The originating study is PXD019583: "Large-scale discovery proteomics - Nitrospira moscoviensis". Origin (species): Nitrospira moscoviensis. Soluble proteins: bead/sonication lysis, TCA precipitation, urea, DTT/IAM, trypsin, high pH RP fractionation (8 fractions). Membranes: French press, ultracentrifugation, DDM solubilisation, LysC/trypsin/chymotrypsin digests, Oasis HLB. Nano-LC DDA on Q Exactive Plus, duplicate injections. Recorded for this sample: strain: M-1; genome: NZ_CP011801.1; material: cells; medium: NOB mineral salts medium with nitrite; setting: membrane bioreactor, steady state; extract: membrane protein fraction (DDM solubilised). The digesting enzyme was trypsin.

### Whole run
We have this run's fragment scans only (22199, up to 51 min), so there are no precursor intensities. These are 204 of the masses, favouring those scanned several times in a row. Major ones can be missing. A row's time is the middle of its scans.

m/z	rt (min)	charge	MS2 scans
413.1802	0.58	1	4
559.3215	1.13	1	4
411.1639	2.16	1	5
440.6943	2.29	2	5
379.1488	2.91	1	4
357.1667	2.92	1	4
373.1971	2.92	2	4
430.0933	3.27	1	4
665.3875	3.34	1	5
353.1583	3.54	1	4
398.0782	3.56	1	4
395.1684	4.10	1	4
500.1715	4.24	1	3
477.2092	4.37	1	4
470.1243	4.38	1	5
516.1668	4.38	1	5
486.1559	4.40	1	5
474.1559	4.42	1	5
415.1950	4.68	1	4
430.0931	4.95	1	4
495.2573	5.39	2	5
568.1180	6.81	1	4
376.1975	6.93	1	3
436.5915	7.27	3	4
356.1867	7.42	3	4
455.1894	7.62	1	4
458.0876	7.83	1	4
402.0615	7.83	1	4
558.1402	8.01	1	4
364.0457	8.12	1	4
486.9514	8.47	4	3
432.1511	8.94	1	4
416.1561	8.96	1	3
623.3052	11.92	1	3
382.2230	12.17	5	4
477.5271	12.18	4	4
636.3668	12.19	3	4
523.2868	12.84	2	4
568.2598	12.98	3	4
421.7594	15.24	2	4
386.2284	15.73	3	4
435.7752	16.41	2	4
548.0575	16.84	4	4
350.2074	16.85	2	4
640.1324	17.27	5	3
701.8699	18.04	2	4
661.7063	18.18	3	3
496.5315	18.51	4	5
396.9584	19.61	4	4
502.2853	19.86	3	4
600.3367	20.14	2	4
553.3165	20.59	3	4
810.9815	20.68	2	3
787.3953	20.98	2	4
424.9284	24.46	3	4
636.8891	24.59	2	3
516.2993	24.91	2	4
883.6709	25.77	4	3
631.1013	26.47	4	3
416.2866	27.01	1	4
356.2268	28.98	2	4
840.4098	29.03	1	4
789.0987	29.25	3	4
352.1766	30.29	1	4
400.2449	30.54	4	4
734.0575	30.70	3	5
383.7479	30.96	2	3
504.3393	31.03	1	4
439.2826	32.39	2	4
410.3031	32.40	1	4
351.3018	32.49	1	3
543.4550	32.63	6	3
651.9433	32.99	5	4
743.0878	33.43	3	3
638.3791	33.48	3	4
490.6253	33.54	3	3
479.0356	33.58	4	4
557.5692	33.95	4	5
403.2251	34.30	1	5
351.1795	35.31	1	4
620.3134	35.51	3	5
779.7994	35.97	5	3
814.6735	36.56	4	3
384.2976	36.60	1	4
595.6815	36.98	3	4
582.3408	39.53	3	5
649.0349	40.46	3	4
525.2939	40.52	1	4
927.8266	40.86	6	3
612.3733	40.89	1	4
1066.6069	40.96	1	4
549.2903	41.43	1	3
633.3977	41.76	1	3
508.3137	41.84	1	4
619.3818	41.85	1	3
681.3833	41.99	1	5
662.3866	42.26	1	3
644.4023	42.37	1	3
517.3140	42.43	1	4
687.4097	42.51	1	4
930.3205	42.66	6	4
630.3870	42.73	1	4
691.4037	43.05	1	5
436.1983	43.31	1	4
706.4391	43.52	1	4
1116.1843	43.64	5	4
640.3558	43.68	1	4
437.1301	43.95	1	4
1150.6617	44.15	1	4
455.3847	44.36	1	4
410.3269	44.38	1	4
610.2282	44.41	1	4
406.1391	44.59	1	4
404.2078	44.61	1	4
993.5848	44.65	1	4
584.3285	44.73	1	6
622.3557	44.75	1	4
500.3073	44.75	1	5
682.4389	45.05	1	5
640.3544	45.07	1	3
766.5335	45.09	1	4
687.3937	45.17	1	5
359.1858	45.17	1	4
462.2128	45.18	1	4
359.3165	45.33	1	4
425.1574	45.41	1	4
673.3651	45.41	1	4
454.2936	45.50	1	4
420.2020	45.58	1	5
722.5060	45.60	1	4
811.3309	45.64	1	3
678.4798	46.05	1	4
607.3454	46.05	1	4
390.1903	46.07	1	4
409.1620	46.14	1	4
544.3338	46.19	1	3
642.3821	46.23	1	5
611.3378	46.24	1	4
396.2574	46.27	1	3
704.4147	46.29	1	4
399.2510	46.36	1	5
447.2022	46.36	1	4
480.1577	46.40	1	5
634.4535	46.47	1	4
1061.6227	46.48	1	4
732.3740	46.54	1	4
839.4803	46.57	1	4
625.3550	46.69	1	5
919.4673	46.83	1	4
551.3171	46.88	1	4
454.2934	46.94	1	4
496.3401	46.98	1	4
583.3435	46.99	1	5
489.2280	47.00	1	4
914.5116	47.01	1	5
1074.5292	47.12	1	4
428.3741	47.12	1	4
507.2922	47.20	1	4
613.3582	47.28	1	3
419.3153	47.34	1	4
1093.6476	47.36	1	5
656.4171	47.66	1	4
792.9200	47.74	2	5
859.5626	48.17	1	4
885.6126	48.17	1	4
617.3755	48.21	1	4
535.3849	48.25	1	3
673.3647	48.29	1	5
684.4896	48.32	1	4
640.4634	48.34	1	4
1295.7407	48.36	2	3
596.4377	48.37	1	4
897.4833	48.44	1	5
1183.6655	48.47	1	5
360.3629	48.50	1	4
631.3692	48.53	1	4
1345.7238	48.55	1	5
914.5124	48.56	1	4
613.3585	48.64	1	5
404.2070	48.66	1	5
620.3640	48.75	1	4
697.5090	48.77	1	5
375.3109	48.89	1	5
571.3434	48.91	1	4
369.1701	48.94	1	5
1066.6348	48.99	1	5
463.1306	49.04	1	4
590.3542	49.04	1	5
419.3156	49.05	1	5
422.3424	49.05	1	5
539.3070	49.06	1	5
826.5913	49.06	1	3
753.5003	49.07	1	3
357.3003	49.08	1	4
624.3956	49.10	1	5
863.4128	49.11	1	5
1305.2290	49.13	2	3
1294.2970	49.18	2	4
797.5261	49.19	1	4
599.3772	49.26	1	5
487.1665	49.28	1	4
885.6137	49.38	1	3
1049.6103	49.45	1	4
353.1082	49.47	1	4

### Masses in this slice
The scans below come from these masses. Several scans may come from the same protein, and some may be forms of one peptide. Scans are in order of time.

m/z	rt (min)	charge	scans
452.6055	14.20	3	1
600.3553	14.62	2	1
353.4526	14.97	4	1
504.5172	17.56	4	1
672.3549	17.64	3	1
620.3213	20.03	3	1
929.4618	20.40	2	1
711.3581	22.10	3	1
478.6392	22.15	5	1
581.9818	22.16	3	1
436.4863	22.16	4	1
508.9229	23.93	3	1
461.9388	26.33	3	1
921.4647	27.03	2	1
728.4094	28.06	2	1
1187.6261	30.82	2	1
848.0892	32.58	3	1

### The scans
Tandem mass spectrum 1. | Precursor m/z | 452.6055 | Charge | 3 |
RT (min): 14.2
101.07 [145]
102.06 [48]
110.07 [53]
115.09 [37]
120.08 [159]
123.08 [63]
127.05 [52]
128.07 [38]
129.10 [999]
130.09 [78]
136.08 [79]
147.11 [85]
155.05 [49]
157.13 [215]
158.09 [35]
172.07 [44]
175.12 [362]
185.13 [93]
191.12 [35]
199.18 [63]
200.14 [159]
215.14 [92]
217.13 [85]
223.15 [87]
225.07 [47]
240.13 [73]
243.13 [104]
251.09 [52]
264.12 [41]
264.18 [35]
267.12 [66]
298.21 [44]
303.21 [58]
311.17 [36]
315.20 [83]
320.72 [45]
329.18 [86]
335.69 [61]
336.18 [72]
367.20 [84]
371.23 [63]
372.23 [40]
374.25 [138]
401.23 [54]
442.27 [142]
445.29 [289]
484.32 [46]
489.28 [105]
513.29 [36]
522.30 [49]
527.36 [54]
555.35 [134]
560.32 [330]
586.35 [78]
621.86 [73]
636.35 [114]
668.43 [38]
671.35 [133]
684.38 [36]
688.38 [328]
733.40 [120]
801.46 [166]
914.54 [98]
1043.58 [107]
Best hit: IAKELIQDAAKR
Probability correct: 0.99
Other contenders: nothing close
Protein: Lipoprotein (NITMOv2_1444, A0A0K2GA76)
Explained peaks:
| m/z | ion |
|---|---|
| 101.07 | immonium Q |
| 102.06 | immonium E |
| 157.13 | a2 |
| 158.09 | y1-NH3 |
| 175.12 | y1 |
| 185.13 | b2 |
| 200.14 | internal-AK |
| 215.14 | internal-EL-CO |
| 223.15 | y4²⁺ |
| 243.13 | internal-EL |
| 303.21 | y2 |
| 311.17 | internal-AKE-H2O |
| 329.18 | internal-AKE |
| 335.69 | y6-H2O²⁺ |
| 336.18 | y6-NH3²⁺ |
| 371.23 | internal-KEL |
| 374.25 | y3 |
| 401.23 | y7²⁺ |
| 442.27 | b4 |
| 445.29 | y4 |
| 484.32 | internal-KELI |
| 513.29 | y9-H2O²⁺ |
| 522.30 | y9²⁺ |
| 527.36 | a5 |
| 555.35 | b5 |
| 560.32 | y5 |
| 586.35 | y10²⁺ |
| 621.86 | y11²⁺ |
| 668.43 | b6 |
| 671.35 | y6-NH3 |
| 688.38 | y6 |
| 801.46 | y7 |
| 914.54 | y8 |
| 1043.58 | y9 |

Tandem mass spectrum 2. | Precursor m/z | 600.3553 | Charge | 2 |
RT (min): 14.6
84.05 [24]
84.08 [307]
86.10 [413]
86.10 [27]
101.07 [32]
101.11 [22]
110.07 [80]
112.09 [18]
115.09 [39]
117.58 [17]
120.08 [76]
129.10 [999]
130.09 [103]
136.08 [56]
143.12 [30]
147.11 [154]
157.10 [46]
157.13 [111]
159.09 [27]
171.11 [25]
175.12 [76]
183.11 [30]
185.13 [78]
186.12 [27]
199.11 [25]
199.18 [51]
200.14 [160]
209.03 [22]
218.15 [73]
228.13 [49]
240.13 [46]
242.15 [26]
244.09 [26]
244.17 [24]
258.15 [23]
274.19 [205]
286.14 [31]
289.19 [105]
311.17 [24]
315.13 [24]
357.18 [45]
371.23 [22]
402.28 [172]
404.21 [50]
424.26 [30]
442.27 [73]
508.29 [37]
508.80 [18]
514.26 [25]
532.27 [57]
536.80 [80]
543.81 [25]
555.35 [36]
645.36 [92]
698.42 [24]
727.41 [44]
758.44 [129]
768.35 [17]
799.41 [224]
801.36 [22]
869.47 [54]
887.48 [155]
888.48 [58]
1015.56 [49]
Relative to scan 1, this peptide measures about 156.10 Da lighter. Shared peaks include that scan's b2, b4 and b5. Shifted by that mass: scan 1's y2 to 147.11 (y1 here), y3 to 218.15 (y2 here), y4 to 289.19 (y3 here), y5 to 404.21 (y4 here), y6 to 532.27 (y5 here).
Best hit: IAKELIQDAAK
Probability correct: 0.99
Other contenders: nothing close
Protein: Lipoprotein (NITMOv2_1444, A0A0K2GA76)
Explained peaks:
| m/z | ion |
|---|---|
| 84.05 | immonium E-H2O |
| 84.08 | immonium K-NH3 |
| 86.10 | immonium L/I |
| 101.07 | immonium Q |
| 101.11 | immonium K |
| 129.10 | y1-H2O |
| 130.09 | y1-NH3 |
| 147.11 | y1 |
| 157.13 | a2 |
| 185.13 | b2 |
| 200.14 | y2-H2O |
| 218.15 | y2 |
| 289.19 | y3 |
| 315.13 | internal-QDA |
| 357.18 | internal-IQD |
| 371.23 | internal-KEL |
| 404.21 | y4 |
| 424.26 | b4-H2O |
| 442.27 | b4 |
| 508.29 | y9²⁺ |
| 514.26 | y5-H2O |
| 532.27 | y5 |
| 543.81 | y10²⁺ |
| 555.35 | b5 |
| 645.36 | y6 |
| 758.44 | y7 |
| 869.47 | y8-H2O |
| 887.48 | y8 |
| 1015.56 | y9 |

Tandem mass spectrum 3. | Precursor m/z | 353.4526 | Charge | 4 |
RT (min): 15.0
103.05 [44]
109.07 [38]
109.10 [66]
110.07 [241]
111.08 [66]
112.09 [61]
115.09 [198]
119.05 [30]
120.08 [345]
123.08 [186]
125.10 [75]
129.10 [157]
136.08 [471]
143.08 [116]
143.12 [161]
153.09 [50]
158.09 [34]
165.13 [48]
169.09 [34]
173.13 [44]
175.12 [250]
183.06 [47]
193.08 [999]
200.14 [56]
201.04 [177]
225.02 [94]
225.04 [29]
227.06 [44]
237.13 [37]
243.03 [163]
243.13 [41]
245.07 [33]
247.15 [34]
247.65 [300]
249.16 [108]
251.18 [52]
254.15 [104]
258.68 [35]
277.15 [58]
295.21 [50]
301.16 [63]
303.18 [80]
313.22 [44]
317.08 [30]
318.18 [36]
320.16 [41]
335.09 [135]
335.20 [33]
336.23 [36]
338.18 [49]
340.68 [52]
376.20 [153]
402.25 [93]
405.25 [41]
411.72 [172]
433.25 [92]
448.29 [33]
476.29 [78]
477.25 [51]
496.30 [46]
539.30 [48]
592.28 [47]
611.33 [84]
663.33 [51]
Best hit: AKIYLAAADYRR
Probability correct: 0.99
Other contenders: nothing close
Protein: Lipoprotein (NITMOv2_1444, A0A0K2GA76)
Explained peaks:
| m/z | ion |
|---|---|
| 112.09 | immonium R-NH3 |
| 136.08 | immonium Y |
| 158.09 | y1-NH3 |
| 175.12 | y1 |
| 200.14 | b2 |
| 247.65 | y3²⁺ |
| 295.21 | b3-H2O |
| 313.22 | b3 |
| 340.68 | y5²⁺ |
| 376.20 | y6²⁺ |
| 405.25 | internal-KIY |
| 411.72 | y7²⁺ |
| 448.29 | a4 |
| 476.29 | b4 |
| 477.25 | y3-NH3 |
| 592.28 | y4-NH3 |
| 663.33 | y5-NH3 |

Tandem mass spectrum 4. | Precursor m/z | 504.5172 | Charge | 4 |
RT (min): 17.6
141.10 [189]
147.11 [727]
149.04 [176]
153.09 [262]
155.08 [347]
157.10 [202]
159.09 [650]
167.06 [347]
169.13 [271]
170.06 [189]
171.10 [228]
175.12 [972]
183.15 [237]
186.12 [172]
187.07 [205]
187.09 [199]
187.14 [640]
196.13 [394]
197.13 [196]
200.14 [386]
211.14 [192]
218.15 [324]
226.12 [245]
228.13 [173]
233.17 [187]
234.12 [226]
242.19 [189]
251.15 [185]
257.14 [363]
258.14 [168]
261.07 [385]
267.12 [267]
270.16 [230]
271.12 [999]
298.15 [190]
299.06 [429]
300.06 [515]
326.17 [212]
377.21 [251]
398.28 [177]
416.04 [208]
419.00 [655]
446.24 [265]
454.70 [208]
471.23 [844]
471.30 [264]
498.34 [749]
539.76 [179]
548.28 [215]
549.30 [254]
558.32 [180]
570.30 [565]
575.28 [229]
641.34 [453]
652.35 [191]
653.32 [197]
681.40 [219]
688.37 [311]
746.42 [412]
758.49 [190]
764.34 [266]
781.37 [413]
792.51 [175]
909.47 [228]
Best hit: RQADVAAGMATRLDGGQVAK
Probability correct: 0.90
Other contenders: nothing close
Protein: Lipoprotein (NITMOv2_1444, A0A0K2GA76)
Explained peaks:
| m/z | ion |
|---|---|
| 147.11 | y1 |
| 200.14 | y2-H2O |
| 218.15 | y2 |
| 471.23 | b4 |
| 558.32 | y11²⁺ |
| 570.30 | b5 |
| 641.34 | b6 |
| 652.35 | y13²⁺ |

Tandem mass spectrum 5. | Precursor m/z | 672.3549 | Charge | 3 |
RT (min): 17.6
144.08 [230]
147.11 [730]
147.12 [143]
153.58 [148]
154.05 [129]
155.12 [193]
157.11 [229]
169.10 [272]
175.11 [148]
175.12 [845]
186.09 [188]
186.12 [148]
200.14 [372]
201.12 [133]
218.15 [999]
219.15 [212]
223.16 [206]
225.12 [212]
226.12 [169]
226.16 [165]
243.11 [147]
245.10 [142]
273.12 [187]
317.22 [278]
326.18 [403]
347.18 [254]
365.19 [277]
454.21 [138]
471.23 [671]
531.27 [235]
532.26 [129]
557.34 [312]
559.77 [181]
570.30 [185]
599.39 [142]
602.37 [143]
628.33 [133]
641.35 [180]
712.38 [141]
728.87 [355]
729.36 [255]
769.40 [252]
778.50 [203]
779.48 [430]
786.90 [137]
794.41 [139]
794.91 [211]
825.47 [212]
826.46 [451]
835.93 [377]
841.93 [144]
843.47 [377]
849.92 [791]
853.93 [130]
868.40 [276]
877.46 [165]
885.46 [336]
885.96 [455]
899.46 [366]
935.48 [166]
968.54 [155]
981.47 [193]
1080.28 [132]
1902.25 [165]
Same neutral mass as scan 4, in a different charge state and at about the same time. Recurring here: scan 4's b4, b5, b6, y1 and y2.
Best hit: RQADVAAGMATRLDGGQVAK
Probability correct: 0.90
Other contenders: nothing close
Protein: Lipoprotein (NITMOv2_1444, A0A0K2GA76)
Explained peaks:
| m/z | ion |
|---|---|
| 147.11 | y1 |
| 200.14 | y2-H2O |
| 201.12 | y2-NH3 |
| 218.15 | y2 |
| 317.22 | y3 |
| 454.21 | b4-NH3 |
| 471.23 | b4 |
| 570.30 | b5 |
| 641.35 | b6 |
| 712.38 | b7 |
| 728.87 | b14²⁺ |
| 769.40 | b8 |
| 849.92 | b17²⁺ |
| 899.46 | b18²⁺ |

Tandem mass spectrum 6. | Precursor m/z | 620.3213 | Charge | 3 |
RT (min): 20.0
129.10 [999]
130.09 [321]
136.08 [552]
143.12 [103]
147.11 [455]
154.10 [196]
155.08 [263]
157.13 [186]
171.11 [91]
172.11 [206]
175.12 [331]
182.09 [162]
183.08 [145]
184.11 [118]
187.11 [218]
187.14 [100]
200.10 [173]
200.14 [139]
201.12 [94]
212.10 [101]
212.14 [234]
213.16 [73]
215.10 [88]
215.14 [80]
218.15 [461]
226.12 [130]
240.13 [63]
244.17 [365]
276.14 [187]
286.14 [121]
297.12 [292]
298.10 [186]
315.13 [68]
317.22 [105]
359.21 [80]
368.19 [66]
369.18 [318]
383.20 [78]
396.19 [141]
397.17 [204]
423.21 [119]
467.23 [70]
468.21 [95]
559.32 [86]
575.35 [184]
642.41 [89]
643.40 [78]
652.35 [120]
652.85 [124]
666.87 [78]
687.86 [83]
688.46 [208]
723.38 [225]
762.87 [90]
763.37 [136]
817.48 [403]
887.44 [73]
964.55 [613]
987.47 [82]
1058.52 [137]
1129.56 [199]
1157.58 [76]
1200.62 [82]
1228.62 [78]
Relative to scan 4, the neutral mass is about 156.10 Da lighter. The peaks in common include that scan's y1, y2 and y13²⁺. Shifted by that mass: scan 4's b4 to 315.13 (b3 here).
Best hit: QADVAAGMATRLDGGQVAK
Probability correct: 0.99
Other contenders: nothing close
Protein: Lipoprotein (NITMOv2_1444, A0A0K2GA76)
Explained peaks:
| m/z | ion |
|---|---|
| 129.10 | y1-H2O |
| 130.09 | y1-NH3 |
| 147.11 | y1 |
| 172.11 | a2 |
| 182.09 | b2-H2O |
| 183.08 | b2-NH3 |
| 200.10 | b2 |
| 200.14 | y2-H2O |
| 201.12 | y2-NH3 |
| 218.15 | y2 |
| 286.14 | internal-ADV |
| 297.12 | b3-H2O |
| 298.10 | b3-NH3 |
| 315.13 | b3 |
| 317.22 | y3 |
| 396.19 | b4-H2O |
| 397.17 | b4-NH3 |
| 467.23 | b5-H2O |
| 468.21 | b5-NH3 |
| 559.32 | y6 |
| 652.35 | y13²⁺ |
| 652.85 | y13²⁺ isotope |
| 687.86 | y14²⁺ |
| 723.38 | y15²⁺ |
| 762.87 | b16-H2O²⁺ |
| 763.37 | b16-NH3²⁺ |
Likely also present: M[+15.9949]KFELTVTVR [z=2] - y1 175.12, b2 276.14, b3 423.21, y5 575.35, y7 817.48, y8 964.55

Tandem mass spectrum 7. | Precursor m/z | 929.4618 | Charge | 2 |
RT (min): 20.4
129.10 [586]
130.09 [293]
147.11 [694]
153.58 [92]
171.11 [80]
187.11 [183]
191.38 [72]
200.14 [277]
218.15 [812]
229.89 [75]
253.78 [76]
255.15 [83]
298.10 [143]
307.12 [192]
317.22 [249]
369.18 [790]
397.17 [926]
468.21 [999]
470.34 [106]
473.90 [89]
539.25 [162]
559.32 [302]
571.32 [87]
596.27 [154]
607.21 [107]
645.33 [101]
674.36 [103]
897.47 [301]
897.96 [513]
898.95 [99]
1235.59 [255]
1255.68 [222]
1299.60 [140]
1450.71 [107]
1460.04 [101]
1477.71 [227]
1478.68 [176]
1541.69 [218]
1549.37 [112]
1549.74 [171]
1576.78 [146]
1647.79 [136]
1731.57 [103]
Compared with scan 6, this peptide measures about 1.03 Da lighter. The peaks in common include that scan's y1, y2, y3 and y6.
Best hit: [-17.0265]-QADVAAGM[+15.9949]ATRLDGGQVAK
Probability correct: 0.99
Other contenders: nothing close
Protein: Lipoprotein (NITMOv2_1444, A0A0K2GA76)
Explained peaks:
| m/z | ion |
|---|---|
| 129.10 | y1-H2O |
| 130.09 | y1-NH3 |
| 147.11 | y1 |
| 171.11 | internal-VA |
| 200.14 | y2-H2O |
| 218.15 | y2 |
| 298.10 | b3 |
| 317.22 | y3 |
| 369.18 | a4 |
| 397.17 | b4 |
| 468.21 | b5 |
| 539.25 | b6 |
| 559.32 | y6 |
| 596.27 | b7 |
| 674.36 | y7 |
| 897.47 | precursor-CH4SO²⁺ |
| 1255.68 | y13-CH4SO |
| 1299.60 | b13 |
| 1477.71 | b16-CH4SO |
| 1541.69 | b16 |
| 1576.78 | b17-CH4SO |

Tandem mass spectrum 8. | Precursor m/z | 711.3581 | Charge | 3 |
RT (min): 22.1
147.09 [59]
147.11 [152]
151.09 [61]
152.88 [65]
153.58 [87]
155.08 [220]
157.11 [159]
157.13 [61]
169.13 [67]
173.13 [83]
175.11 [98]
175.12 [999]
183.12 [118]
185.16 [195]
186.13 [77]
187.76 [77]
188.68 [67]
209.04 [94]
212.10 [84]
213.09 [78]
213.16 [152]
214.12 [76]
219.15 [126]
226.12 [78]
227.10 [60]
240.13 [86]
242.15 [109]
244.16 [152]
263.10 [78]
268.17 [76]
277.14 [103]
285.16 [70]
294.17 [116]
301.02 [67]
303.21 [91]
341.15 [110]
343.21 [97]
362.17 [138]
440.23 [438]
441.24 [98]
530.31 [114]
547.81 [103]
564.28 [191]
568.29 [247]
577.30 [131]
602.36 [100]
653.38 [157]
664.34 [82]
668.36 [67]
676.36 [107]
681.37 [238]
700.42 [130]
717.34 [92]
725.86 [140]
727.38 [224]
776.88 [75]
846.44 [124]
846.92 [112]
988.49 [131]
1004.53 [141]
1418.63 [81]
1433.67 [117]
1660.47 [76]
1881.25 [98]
Best hit: RAPDQIPPEERDYFLER selected as M+1
Probability correct: 0.90
Other contenders: nothing close
Protein: succinate dehydrogenase (sdhA, A0A0K2GJI6)
Explained peaks:
| m/z | ion |
|---|---|
| 157.11 | y1-H2O |
| 175.12 | y1 |
| 212.10 | b4-NH3²⁺ |
| 341.15 | internal-PDQ |
| 440.23 | b4 |
| 564.28 | y8²⁺ |
| 568.29 | b5 |
| 653.38 | a6 |
| 664.34 | b6-NH3 |
| 681.37 | b6 |
| 717.34 | y11-NH3²⁺ |
| 725.86 | y11²⁺ |
| 727.38 | y5 |
| 846.44 | y13²⁺ |
| 1004.53 | b9 |
| 1433.67 | y11-NH3 |

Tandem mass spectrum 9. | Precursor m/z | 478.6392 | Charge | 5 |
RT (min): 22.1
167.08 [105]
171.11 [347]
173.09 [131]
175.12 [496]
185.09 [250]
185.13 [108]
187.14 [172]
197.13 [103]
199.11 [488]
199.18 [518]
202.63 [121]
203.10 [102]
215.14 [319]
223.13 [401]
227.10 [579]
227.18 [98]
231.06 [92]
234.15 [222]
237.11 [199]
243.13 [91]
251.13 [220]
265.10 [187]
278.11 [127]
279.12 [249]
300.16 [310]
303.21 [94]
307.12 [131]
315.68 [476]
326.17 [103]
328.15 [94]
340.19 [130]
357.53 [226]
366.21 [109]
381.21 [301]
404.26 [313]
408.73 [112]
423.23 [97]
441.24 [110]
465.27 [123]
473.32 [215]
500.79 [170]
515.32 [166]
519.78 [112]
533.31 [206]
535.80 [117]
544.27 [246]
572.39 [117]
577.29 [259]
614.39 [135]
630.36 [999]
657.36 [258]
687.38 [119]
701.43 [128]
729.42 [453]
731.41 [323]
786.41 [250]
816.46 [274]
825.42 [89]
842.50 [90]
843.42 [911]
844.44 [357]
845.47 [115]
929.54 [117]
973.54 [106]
Best hit: none found
Several fragments fit a peptide of similar m/z: LGELYFSK [z=2] - b2 171.11, y2 234.15, b3 300.16, y3 381.21, y4 544.27, y5 657.36, y6 786.41, y7 843.42

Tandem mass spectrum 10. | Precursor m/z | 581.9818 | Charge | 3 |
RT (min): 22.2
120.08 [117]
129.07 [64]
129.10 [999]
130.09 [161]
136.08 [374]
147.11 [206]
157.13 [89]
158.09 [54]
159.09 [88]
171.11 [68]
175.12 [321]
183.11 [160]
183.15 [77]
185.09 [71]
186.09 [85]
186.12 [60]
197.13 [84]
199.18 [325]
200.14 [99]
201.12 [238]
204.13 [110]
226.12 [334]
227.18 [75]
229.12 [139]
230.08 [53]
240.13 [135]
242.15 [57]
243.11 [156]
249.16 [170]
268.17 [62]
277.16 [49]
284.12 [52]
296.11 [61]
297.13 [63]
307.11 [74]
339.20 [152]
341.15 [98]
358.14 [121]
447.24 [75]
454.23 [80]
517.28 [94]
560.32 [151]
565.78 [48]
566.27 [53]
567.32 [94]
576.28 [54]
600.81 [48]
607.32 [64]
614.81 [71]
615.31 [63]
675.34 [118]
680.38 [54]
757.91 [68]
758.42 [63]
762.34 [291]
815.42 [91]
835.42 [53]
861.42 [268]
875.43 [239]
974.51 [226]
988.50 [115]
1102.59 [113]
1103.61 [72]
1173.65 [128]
Best hit: LDGGQVAKLWDEQKR selected as M+1
Probability correct: 0.99
Other contenders: nothing close
Protein: Lipoprotein (NITMOv2_1444, A0A0K2GA76)
Explained peaks:
| m/z | ion |
|---|---|
| 158.09 | y1-NH3 |
| 159.09 | immonium W |
| 175.12 | y1 |
| 201.12 | a2 |
| 229.12 | b2 |
| 230.08 | internal-DGG |
| 243.11 | internal-GGQ |
| 358.14 | internal-DGGQ |
| 560.32 | y4 |
| 675.34 | y5 |
| 757.91 | y13²⁺ |
| 815.42 | y14²⁺ |
| 861.42 | y6 |
| 974.51 | y7 |
| 1102.59 | y8 |
| 1173.65 | y9 |

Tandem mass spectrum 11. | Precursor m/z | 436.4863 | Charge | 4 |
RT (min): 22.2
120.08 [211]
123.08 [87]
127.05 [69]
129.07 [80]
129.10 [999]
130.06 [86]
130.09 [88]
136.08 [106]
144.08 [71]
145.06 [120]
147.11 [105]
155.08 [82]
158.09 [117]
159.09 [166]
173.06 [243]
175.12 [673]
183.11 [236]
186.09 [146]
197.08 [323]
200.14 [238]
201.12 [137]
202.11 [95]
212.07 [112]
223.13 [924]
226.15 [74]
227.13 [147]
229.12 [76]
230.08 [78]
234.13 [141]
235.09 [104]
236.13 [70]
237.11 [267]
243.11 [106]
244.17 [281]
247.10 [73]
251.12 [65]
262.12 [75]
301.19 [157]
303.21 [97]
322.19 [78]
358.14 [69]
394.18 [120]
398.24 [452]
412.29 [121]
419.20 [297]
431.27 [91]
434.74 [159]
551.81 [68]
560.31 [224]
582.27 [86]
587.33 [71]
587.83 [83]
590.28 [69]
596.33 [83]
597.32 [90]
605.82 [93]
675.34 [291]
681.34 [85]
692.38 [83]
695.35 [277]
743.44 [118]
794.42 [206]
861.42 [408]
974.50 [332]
Best hit: LDGGQVAKLWDEQKR
Probability correct: 0.99
Other contenders: nothing close
Protein: Lipoprotein (NITMOv2_1444, A0A0K2GA76)
Explained peaks:
| m/z | ion |
|---|---|
| 158.09 | y1-NH3 |
| 159.09 | immonium W |
| 175.12 | y1 |
| 201.12 | a2 |
| 229.12 | b2 |
| 230.08 | internal-DGG |
| 243.11 | internal-GGQ |
| 303.21 | y2 |
| 358.14 | internal-DGGQ |
| 412.29 | internal-VAKL |
| 431.27 | y3 |
| 551.81 | y8²⁺ |
| 560.31 | y4 |
| 587.33 | y9²⁺ |
| 587.83 | y9²⁺ isotope |
| 675.34 | y5 |
| 692.38 | y11-NH3²⁺ |
| 861.42 | y6 |
| 974.50 | y7 |

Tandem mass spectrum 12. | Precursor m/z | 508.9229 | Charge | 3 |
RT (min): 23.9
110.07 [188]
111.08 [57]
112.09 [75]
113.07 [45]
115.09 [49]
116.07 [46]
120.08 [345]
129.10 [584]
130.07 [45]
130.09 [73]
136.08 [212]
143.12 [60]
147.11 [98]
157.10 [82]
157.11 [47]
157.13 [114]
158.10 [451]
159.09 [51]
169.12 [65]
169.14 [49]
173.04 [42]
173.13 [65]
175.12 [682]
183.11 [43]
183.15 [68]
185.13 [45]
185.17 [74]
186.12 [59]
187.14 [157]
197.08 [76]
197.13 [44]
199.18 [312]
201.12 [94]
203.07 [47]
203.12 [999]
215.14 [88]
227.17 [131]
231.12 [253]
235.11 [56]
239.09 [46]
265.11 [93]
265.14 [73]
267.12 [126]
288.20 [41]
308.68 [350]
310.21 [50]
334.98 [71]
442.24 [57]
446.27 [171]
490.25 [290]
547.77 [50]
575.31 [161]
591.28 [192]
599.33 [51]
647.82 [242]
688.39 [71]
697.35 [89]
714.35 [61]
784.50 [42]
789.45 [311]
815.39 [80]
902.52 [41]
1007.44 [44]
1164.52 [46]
Best hit: MVISDFTDARVDR
Probability correct: 0.99
Other contenders: nothing close
Protein: Lipoprotein (NITMOv2_1951, A0A0K2GBP1)
Explained peaks:
| m/z | ion |
|---|---|
| 112.09 | immonium R-NH3 |
| 120.08 | immonium F |
| 157.11 | y1-H2O |
| 173.13 | internal-IS-CO |
| 175.12 | y1 |
| 183.11 | internal-IS-H2O |
| 201.12 | internal-IS |
| 203.07 | internal-SD |
| 203.12 | a2 |
| 231.12 | b2 |
| 308.68 | y5²⁺ |
| 442.24 | internal-DARV |
| 490.25 | y8²⁺ |
| 547.77 | y9²⁺ |
| 591.28 | y10²⁺ |
| 599.33 | y5-NH3 |
| 647.82 | y11²⁺ |
| 697.35 | y12²⁺ |
| 714.35 | y6-NH3 |
| 815.39 | y7-NH3 |

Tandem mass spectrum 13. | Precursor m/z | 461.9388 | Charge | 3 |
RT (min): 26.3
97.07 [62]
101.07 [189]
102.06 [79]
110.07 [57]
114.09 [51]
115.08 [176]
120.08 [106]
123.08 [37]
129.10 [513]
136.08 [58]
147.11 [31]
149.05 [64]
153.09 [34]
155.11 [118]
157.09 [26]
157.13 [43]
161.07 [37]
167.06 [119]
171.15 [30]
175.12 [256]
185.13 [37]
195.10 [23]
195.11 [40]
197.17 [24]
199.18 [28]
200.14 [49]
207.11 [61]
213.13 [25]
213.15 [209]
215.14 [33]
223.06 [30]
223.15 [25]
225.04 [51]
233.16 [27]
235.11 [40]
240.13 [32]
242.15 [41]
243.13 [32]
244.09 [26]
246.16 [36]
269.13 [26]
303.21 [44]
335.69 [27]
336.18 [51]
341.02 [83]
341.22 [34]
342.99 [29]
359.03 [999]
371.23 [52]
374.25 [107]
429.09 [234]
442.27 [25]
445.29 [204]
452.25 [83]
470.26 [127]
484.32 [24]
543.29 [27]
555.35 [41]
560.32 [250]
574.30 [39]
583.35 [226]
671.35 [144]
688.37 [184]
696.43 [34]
Compared with scan 1, this peptide measures about 28.00 Da heavier. Recurring here: that scan's y1, y2, y3, y4, y4²⁺, y5 and y6. Shifted by that mass: that scan's b2 to 213.13, b4 to 470.26, b5 to 583.35, b6 to 696.43.
Best hit: [+27.9949]-IAKELIQDAAKR
Probability correct: 0.85
Other contenders: nothing close
Protein: Lipoprotein (NITMOv2_1444, A0A0K2GA76)
Explained peaks:
| m/z | ion |
|---|---|
| 101.07 | immonium Q |
| 102.06 | immonium E |
| 114.09 | a1 |
| 175.12 | y1 |
| 185.13 | a2 |
| 195.11 | b2-H2O |
| 213.13 | b2 |
| 223.15 | y4²⁺ |
| 303.21 | y2 |
| 335.69 | y6-H2O²⁺ |
| 336.18 | y6-NH3²⁺ |
| 341.22 | b3 |
| 371.23 | internal-KEL |
| 374.25 | y3 |
| 442.27 | a4 |
| 445.29 | y4 |
| 452.25 | b4-H2O |
| 470.26 | b4 |
| 543.29 | y5-NH3 |
| 555.35 | a5 |
| 560.32 | y5 |
| 583.35 | b5 |
| 671.35 | y6-NH3 |
| 688.37 | y6 |
| 696.43 | b6 |

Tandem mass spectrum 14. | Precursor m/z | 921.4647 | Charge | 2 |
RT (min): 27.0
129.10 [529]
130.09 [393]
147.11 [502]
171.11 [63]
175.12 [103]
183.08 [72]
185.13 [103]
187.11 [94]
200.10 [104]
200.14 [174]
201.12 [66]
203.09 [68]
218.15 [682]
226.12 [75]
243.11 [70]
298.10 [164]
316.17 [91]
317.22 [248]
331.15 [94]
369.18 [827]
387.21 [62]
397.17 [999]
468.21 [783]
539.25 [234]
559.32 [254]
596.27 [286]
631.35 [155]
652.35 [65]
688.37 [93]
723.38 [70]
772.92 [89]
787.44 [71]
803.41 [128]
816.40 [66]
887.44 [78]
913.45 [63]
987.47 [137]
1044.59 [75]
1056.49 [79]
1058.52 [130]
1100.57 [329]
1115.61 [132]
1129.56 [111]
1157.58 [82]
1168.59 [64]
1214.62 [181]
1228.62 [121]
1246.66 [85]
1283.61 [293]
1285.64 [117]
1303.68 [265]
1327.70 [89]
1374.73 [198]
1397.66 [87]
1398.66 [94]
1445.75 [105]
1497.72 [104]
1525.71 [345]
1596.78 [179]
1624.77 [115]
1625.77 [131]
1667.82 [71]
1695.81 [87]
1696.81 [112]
Relative to scan 7, this peptide measures about 15.99 Da lighter. The peaks in common include scan 7's b4, b5, b6, b7, y1, y2, y3 and y6. Shifted by that mass: that scan's b13 to 1283.61, b16 to 1525.71.
Best hit: [-17.0265]-QADVAAGMATRLDGGQVAK
Probability correct: 0.99
Other contenders: nothing close
Protein: Lipoprotein (NITMOv2_1444, A0A0K2GA76)
Explained peaks:
| m/z | ion |
|---|---|
| 129.10 | y1-H2O |
| 130.09 | y1-NH3 |
| 147.11 | y1 |
| 171.11 | internal-VA |
| 183.08 | b2 |
| 200.10 | internal-AAG |
| 200.14 | y2-H2O |
| 201.12 | y2-NH3 |
| 203.09 | internal-MA |
| 218.15 | y2 |
| 243.11 | internal-GGQ |
| 298.10 | b3 |
| 317.22 | y3 |
| 331.15 | internal-AAGM |
| 369.18 | a4 |
| 397.17 | b4 |
| 468.21 | b5 |
| 539.25 | b6 |
| 559.32 | y6 |
| 596.27 | b7 |
| 652.35 | y13²⁺ |
| 723.38 | y15²⁺ |
| 772.92 | y16²⁺ |
| 787.44 | y8 |
| 1044.59 | y10 |
| 1115.61 | y11 |
| 1168.59 | b12 |
| 1246.66 | y12 |
| 1283.61 | b13 |
| 1303.68 | y13 |
| 1374.73 | y14 |
| 1397.66 | b15 |
| 1398.66 | b15 isotope |
| 1445.75 | y15 |
| 1497.72 | a16 |
| 1525.71 | b16 |
| 1596.78 | a17 |
| 1624.77 | b17 |
| 1625.77 | b17 isotope |
| 1667.82 | a18 |
| 1695.81 | b18 |
| 1696.81 | b18 isotope |

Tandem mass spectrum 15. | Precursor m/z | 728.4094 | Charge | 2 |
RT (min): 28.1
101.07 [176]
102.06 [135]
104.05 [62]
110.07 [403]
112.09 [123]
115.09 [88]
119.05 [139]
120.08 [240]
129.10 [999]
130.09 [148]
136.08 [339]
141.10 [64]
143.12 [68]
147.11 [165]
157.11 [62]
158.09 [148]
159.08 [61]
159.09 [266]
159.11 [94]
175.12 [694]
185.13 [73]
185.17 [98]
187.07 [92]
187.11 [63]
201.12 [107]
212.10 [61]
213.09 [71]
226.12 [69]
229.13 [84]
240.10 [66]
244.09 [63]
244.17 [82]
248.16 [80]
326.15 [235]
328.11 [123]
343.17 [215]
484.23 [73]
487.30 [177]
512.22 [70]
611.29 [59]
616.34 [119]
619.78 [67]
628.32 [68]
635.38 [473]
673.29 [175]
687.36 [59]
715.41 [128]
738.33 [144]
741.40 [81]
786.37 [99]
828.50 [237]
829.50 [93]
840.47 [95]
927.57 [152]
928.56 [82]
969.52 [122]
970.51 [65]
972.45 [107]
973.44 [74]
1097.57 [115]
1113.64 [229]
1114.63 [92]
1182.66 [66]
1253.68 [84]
Best hit: ADRWVLVEQLAR
Probability correct: 0.99
Other contenders: nothing close
Protein: Lipoprotein (NITMOv2_1444, A0A0K2GA76)
Explained peaks:
| m/z | ion |
|---|---|
| 101.07 | immonium Q |
| 102.06 | immonium E |
| 112.09 | immonium R-NH3 |
| 157.11 | y1-H2O |
| 158.09 | y1-NH3 |
| 159.08 | a2 |
| 159.09 | immonium W |
| 175.12 | y1 |
| 185.13 | internal-LA |
| 187.07 | b2 |
| 229.13 | y2-NH3 |
| 326.15 | b3-NH3 |
| 343.17 | b3 |
| 487.30 | y4 |
| 512.22 | b4-NH3 |
| 611.29 | b5-NH3 |
| 616.34 | y5 |
| 628.32 | b5 |
| 635.38 | y10²⁺ |
| 715.41 | y6 |
| 741.40 | b6 |
| 828.50 | y7 |
| 840.47 | b7 |
| 927.57 | y8 |
| 969.52 | b8 |
| 1097.57 | b9 |
| 1113.64 | y9 |
Likely also present: TREGNDLWHEMQESKVIDPDDYTK [z=4] - y1 147.11, y2 248.16, b6 673.29, y6 738.33, b7 786.37, b8 972.45

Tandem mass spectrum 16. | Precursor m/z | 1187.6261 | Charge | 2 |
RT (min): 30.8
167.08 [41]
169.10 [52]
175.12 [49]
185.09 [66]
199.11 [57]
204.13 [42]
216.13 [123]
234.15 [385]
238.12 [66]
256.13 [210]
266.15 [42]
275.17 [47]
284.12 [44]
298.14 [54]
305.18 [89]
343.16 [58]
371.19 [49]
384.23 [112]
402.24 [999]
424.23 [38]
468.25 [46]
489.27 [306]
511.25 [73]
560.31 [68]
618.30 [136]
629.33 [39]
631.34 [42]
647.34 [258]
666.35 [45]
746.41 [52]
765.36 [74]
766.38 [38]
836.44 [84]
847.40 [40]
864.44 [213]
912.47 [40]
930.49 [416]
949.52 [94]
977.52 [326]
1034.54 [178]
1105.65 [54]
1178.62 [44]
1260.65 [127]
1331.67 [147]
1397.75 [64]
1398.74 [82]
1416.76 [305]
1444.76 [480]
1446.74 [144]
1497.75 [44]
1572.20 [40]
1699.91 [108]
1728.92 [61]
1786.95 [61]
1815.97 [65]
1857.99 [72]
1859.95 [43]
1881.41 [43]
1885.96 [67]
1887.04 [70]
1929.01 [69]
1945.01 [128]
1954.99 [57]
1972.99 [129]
Best hit: ARFNEFVLGPEALPSVSASPASK
Probability correct: 0.99
Other contenders: nothing close
Protein: Lipoprotein (NITMOv2_3791, A0A0K2GGW7)
Explained peaks:
| m/z | ion |
|---|---|
| 167.08 | internal-PS-H2O |
| 169.10 | internal-PA |
| 185.09 | internal-PS |
| 216.13 | y2-H2O |
| 234.15 | y2 |
| 238.12 | internal-ASP-H2O |
| 256.13 | internal-ASP |
| 284.12 | internal-GPE |
| 298.14 | internal-PEA |
| 305.18 | y3 |
| 343.16 | internal-SASP |
| 371.19 | internal-PSVS |
| 384.23 | y4-H2O |
| 402.24 | y4 |
| 489.27 | y5 |
| 560.31 | y6 |
| 618.30 | b5 |
| 629.33 | y7-H2O |
| 647.34 | y7 |
| 666.35 | b12²⁺ |
| 746.41 | y8 |
| 765.36 | b6 |
| 836.44 | a7 |
| 847.40 | b7-NH3 |
| 864.44 | b7 |
| 912.47 | y10-H2O |
| 930.49 | y10 |
| 949.52 | a8 |
| 977.52 | b8 |
| 1034.54 | b9 |
| 1178.62 | precursor-H2O²⁺ |
| 1260.65 | b11 |
| 1331.67 | b12 |
| 1397.75 | y15 |
| 1416.76 | a13 |
| 1444.76 | b13 |
| 1857.99 | a18 |
| 1885.96 | b18 |
| 1945.01 | a19 |
| 1954.99 | b19-H2O |
| 1972.99 | b19 |

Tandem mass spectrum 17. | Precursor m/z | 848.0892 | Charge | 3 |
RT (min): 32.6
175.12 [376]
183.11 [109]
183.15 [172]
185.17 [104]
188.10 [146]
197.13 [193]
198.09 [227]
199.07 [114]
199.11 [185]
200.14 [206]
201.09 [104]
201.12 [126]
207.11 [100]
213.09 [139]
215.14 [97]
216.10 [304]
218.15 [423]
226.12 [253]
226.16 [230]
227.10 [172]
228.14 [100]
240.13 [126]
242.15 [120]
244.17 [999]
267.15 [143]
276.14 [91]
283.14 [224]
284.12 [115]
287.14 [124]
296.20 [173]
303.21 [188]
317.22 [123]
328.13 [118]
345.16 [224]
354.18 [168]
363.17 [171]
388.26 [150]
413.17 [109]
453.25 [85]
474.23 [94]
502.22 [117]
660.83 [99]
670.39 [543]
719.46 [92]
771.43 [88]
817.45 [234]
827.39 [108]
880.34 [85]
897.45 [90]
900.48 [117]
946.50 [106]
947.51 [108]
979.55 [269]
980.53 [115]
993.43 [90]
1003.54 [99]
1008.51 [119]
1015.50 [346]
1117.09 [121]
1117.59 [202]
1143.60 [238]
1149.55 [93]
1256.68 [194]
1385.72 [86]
Best hit: QSFFGSEDLFQIKDETPGQAVAK
Probability correct: 0.99
Other contenders: nothing close
Protein: Lipoprotein (NITMOv2_1951, A0A0K2GBP1)
Explained peaks:
| m/z | ion |
|---|---|
| 188.10 | a2 |
| 198.09 | b2-H2O |
| 199.07 | b2-NH3 |
| 200.14 | y2-H2O |
| 201.12 | y2-NH3 |
| 216.10 | b2 |
| 218.15 | y2 |
| 242.15 | internal-AVA |
| 283.14 | internal-PGQ |
| 317.22 | y3 |
| 345.16 | b3-H2O |
| 354.18 | internal-PGQA |
| 363.17 | b3 |
| 388.26 | y4 |
| 453.25 | internal-PGQAV |
| 670.39 | y7 |
| 771.43 | y8 |
| 880.34 | b8-H2O |
| 900.48 | y9 |
| 993.43 | b9-H2O |
| 1008.51 | y19-NH3²⁺ |
| 1015.50 | y10 |
| 1143.60 | y11 |
| 1256.68 | y12 |

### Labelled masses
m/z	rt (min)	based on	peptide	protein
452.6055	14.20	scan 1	IAKELIQDAAKR	Lipoprotein (A0A0K2GA76)
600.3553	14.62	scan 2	IAKELIQDAAK	Lipoprotein (A0A0K2GA76)
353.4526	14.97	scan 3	AKIYLAAADYRR	Lipoprotein (A0A0K2GA76)
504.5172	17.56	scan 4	RQADVAAGMATRLDGGQVAK	Lipoprotein (A0A0K2GA76)
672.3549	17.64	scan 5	RQADVAAGMATRLDGGQVAK	Lipoprotein (A0A0K2GA76)
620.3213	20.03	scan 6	QADVAAGMATRLDGGQVAK	Lipoprotein (A0A0K2GA76)
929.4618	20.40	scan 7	[-17.0265]-QADVAAGM[+15.9949]ATRLDGGQVAK	Lipoprotein (A0A0K2GA76)
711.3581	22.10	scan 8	RAPDQIPPEERDYFLER selected as M+1	sdhA
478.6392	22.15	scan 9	unassigned	-
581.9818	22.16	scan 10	LDGGQVAKLWDEQKR selected as M+1	Lipoprotein (A0A0K2GA76)
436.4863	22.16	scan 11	LDGGQVAKLWDEQKR	Lipoprotein (A0A0K2GA76)
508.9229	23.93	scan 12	MVISDFTDARVDR	Lipoprotein (A0A0K2GBP1)
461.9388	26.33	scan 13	[+27.9949]-IAKELIQDAAKR	Lipoprotein (A0A0K2GA76)
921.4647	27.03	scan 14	[-17.0265]-QADVAAGMATRLDGGQVAK	Lipoprotein (A0A0K2GA76)
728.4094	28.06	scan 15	ADRWVLVEQLAR	Lipoprotein (A0A0K2GA76)
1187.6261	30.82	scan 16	ARFNEFVLGPEALPSVSASPASK	Lipoprotein (A0A0K2GGW7)
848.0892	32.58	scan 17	QSFFGSEDLFQIKDETPGQAVAK	Lipoprotein (A0A0K2GBP1)

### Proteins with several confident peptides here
- Scans 1, 2, 3, 4, 5, 6, 7, 10, 11, 13, 14 and 15: 7 peptides of Lipoprotein (NITMOv2_1444, A0A0K2GA76). These scans cover residues 42-53, 91-102 and 122-159 of its 178 residues.
- Scans 12 and 17: 2 peptides of Lipoprotein (NITMOv2_1951, A0A0K2GBP1). These scans cover residues 42-54 and 61-83 of its 211 residues.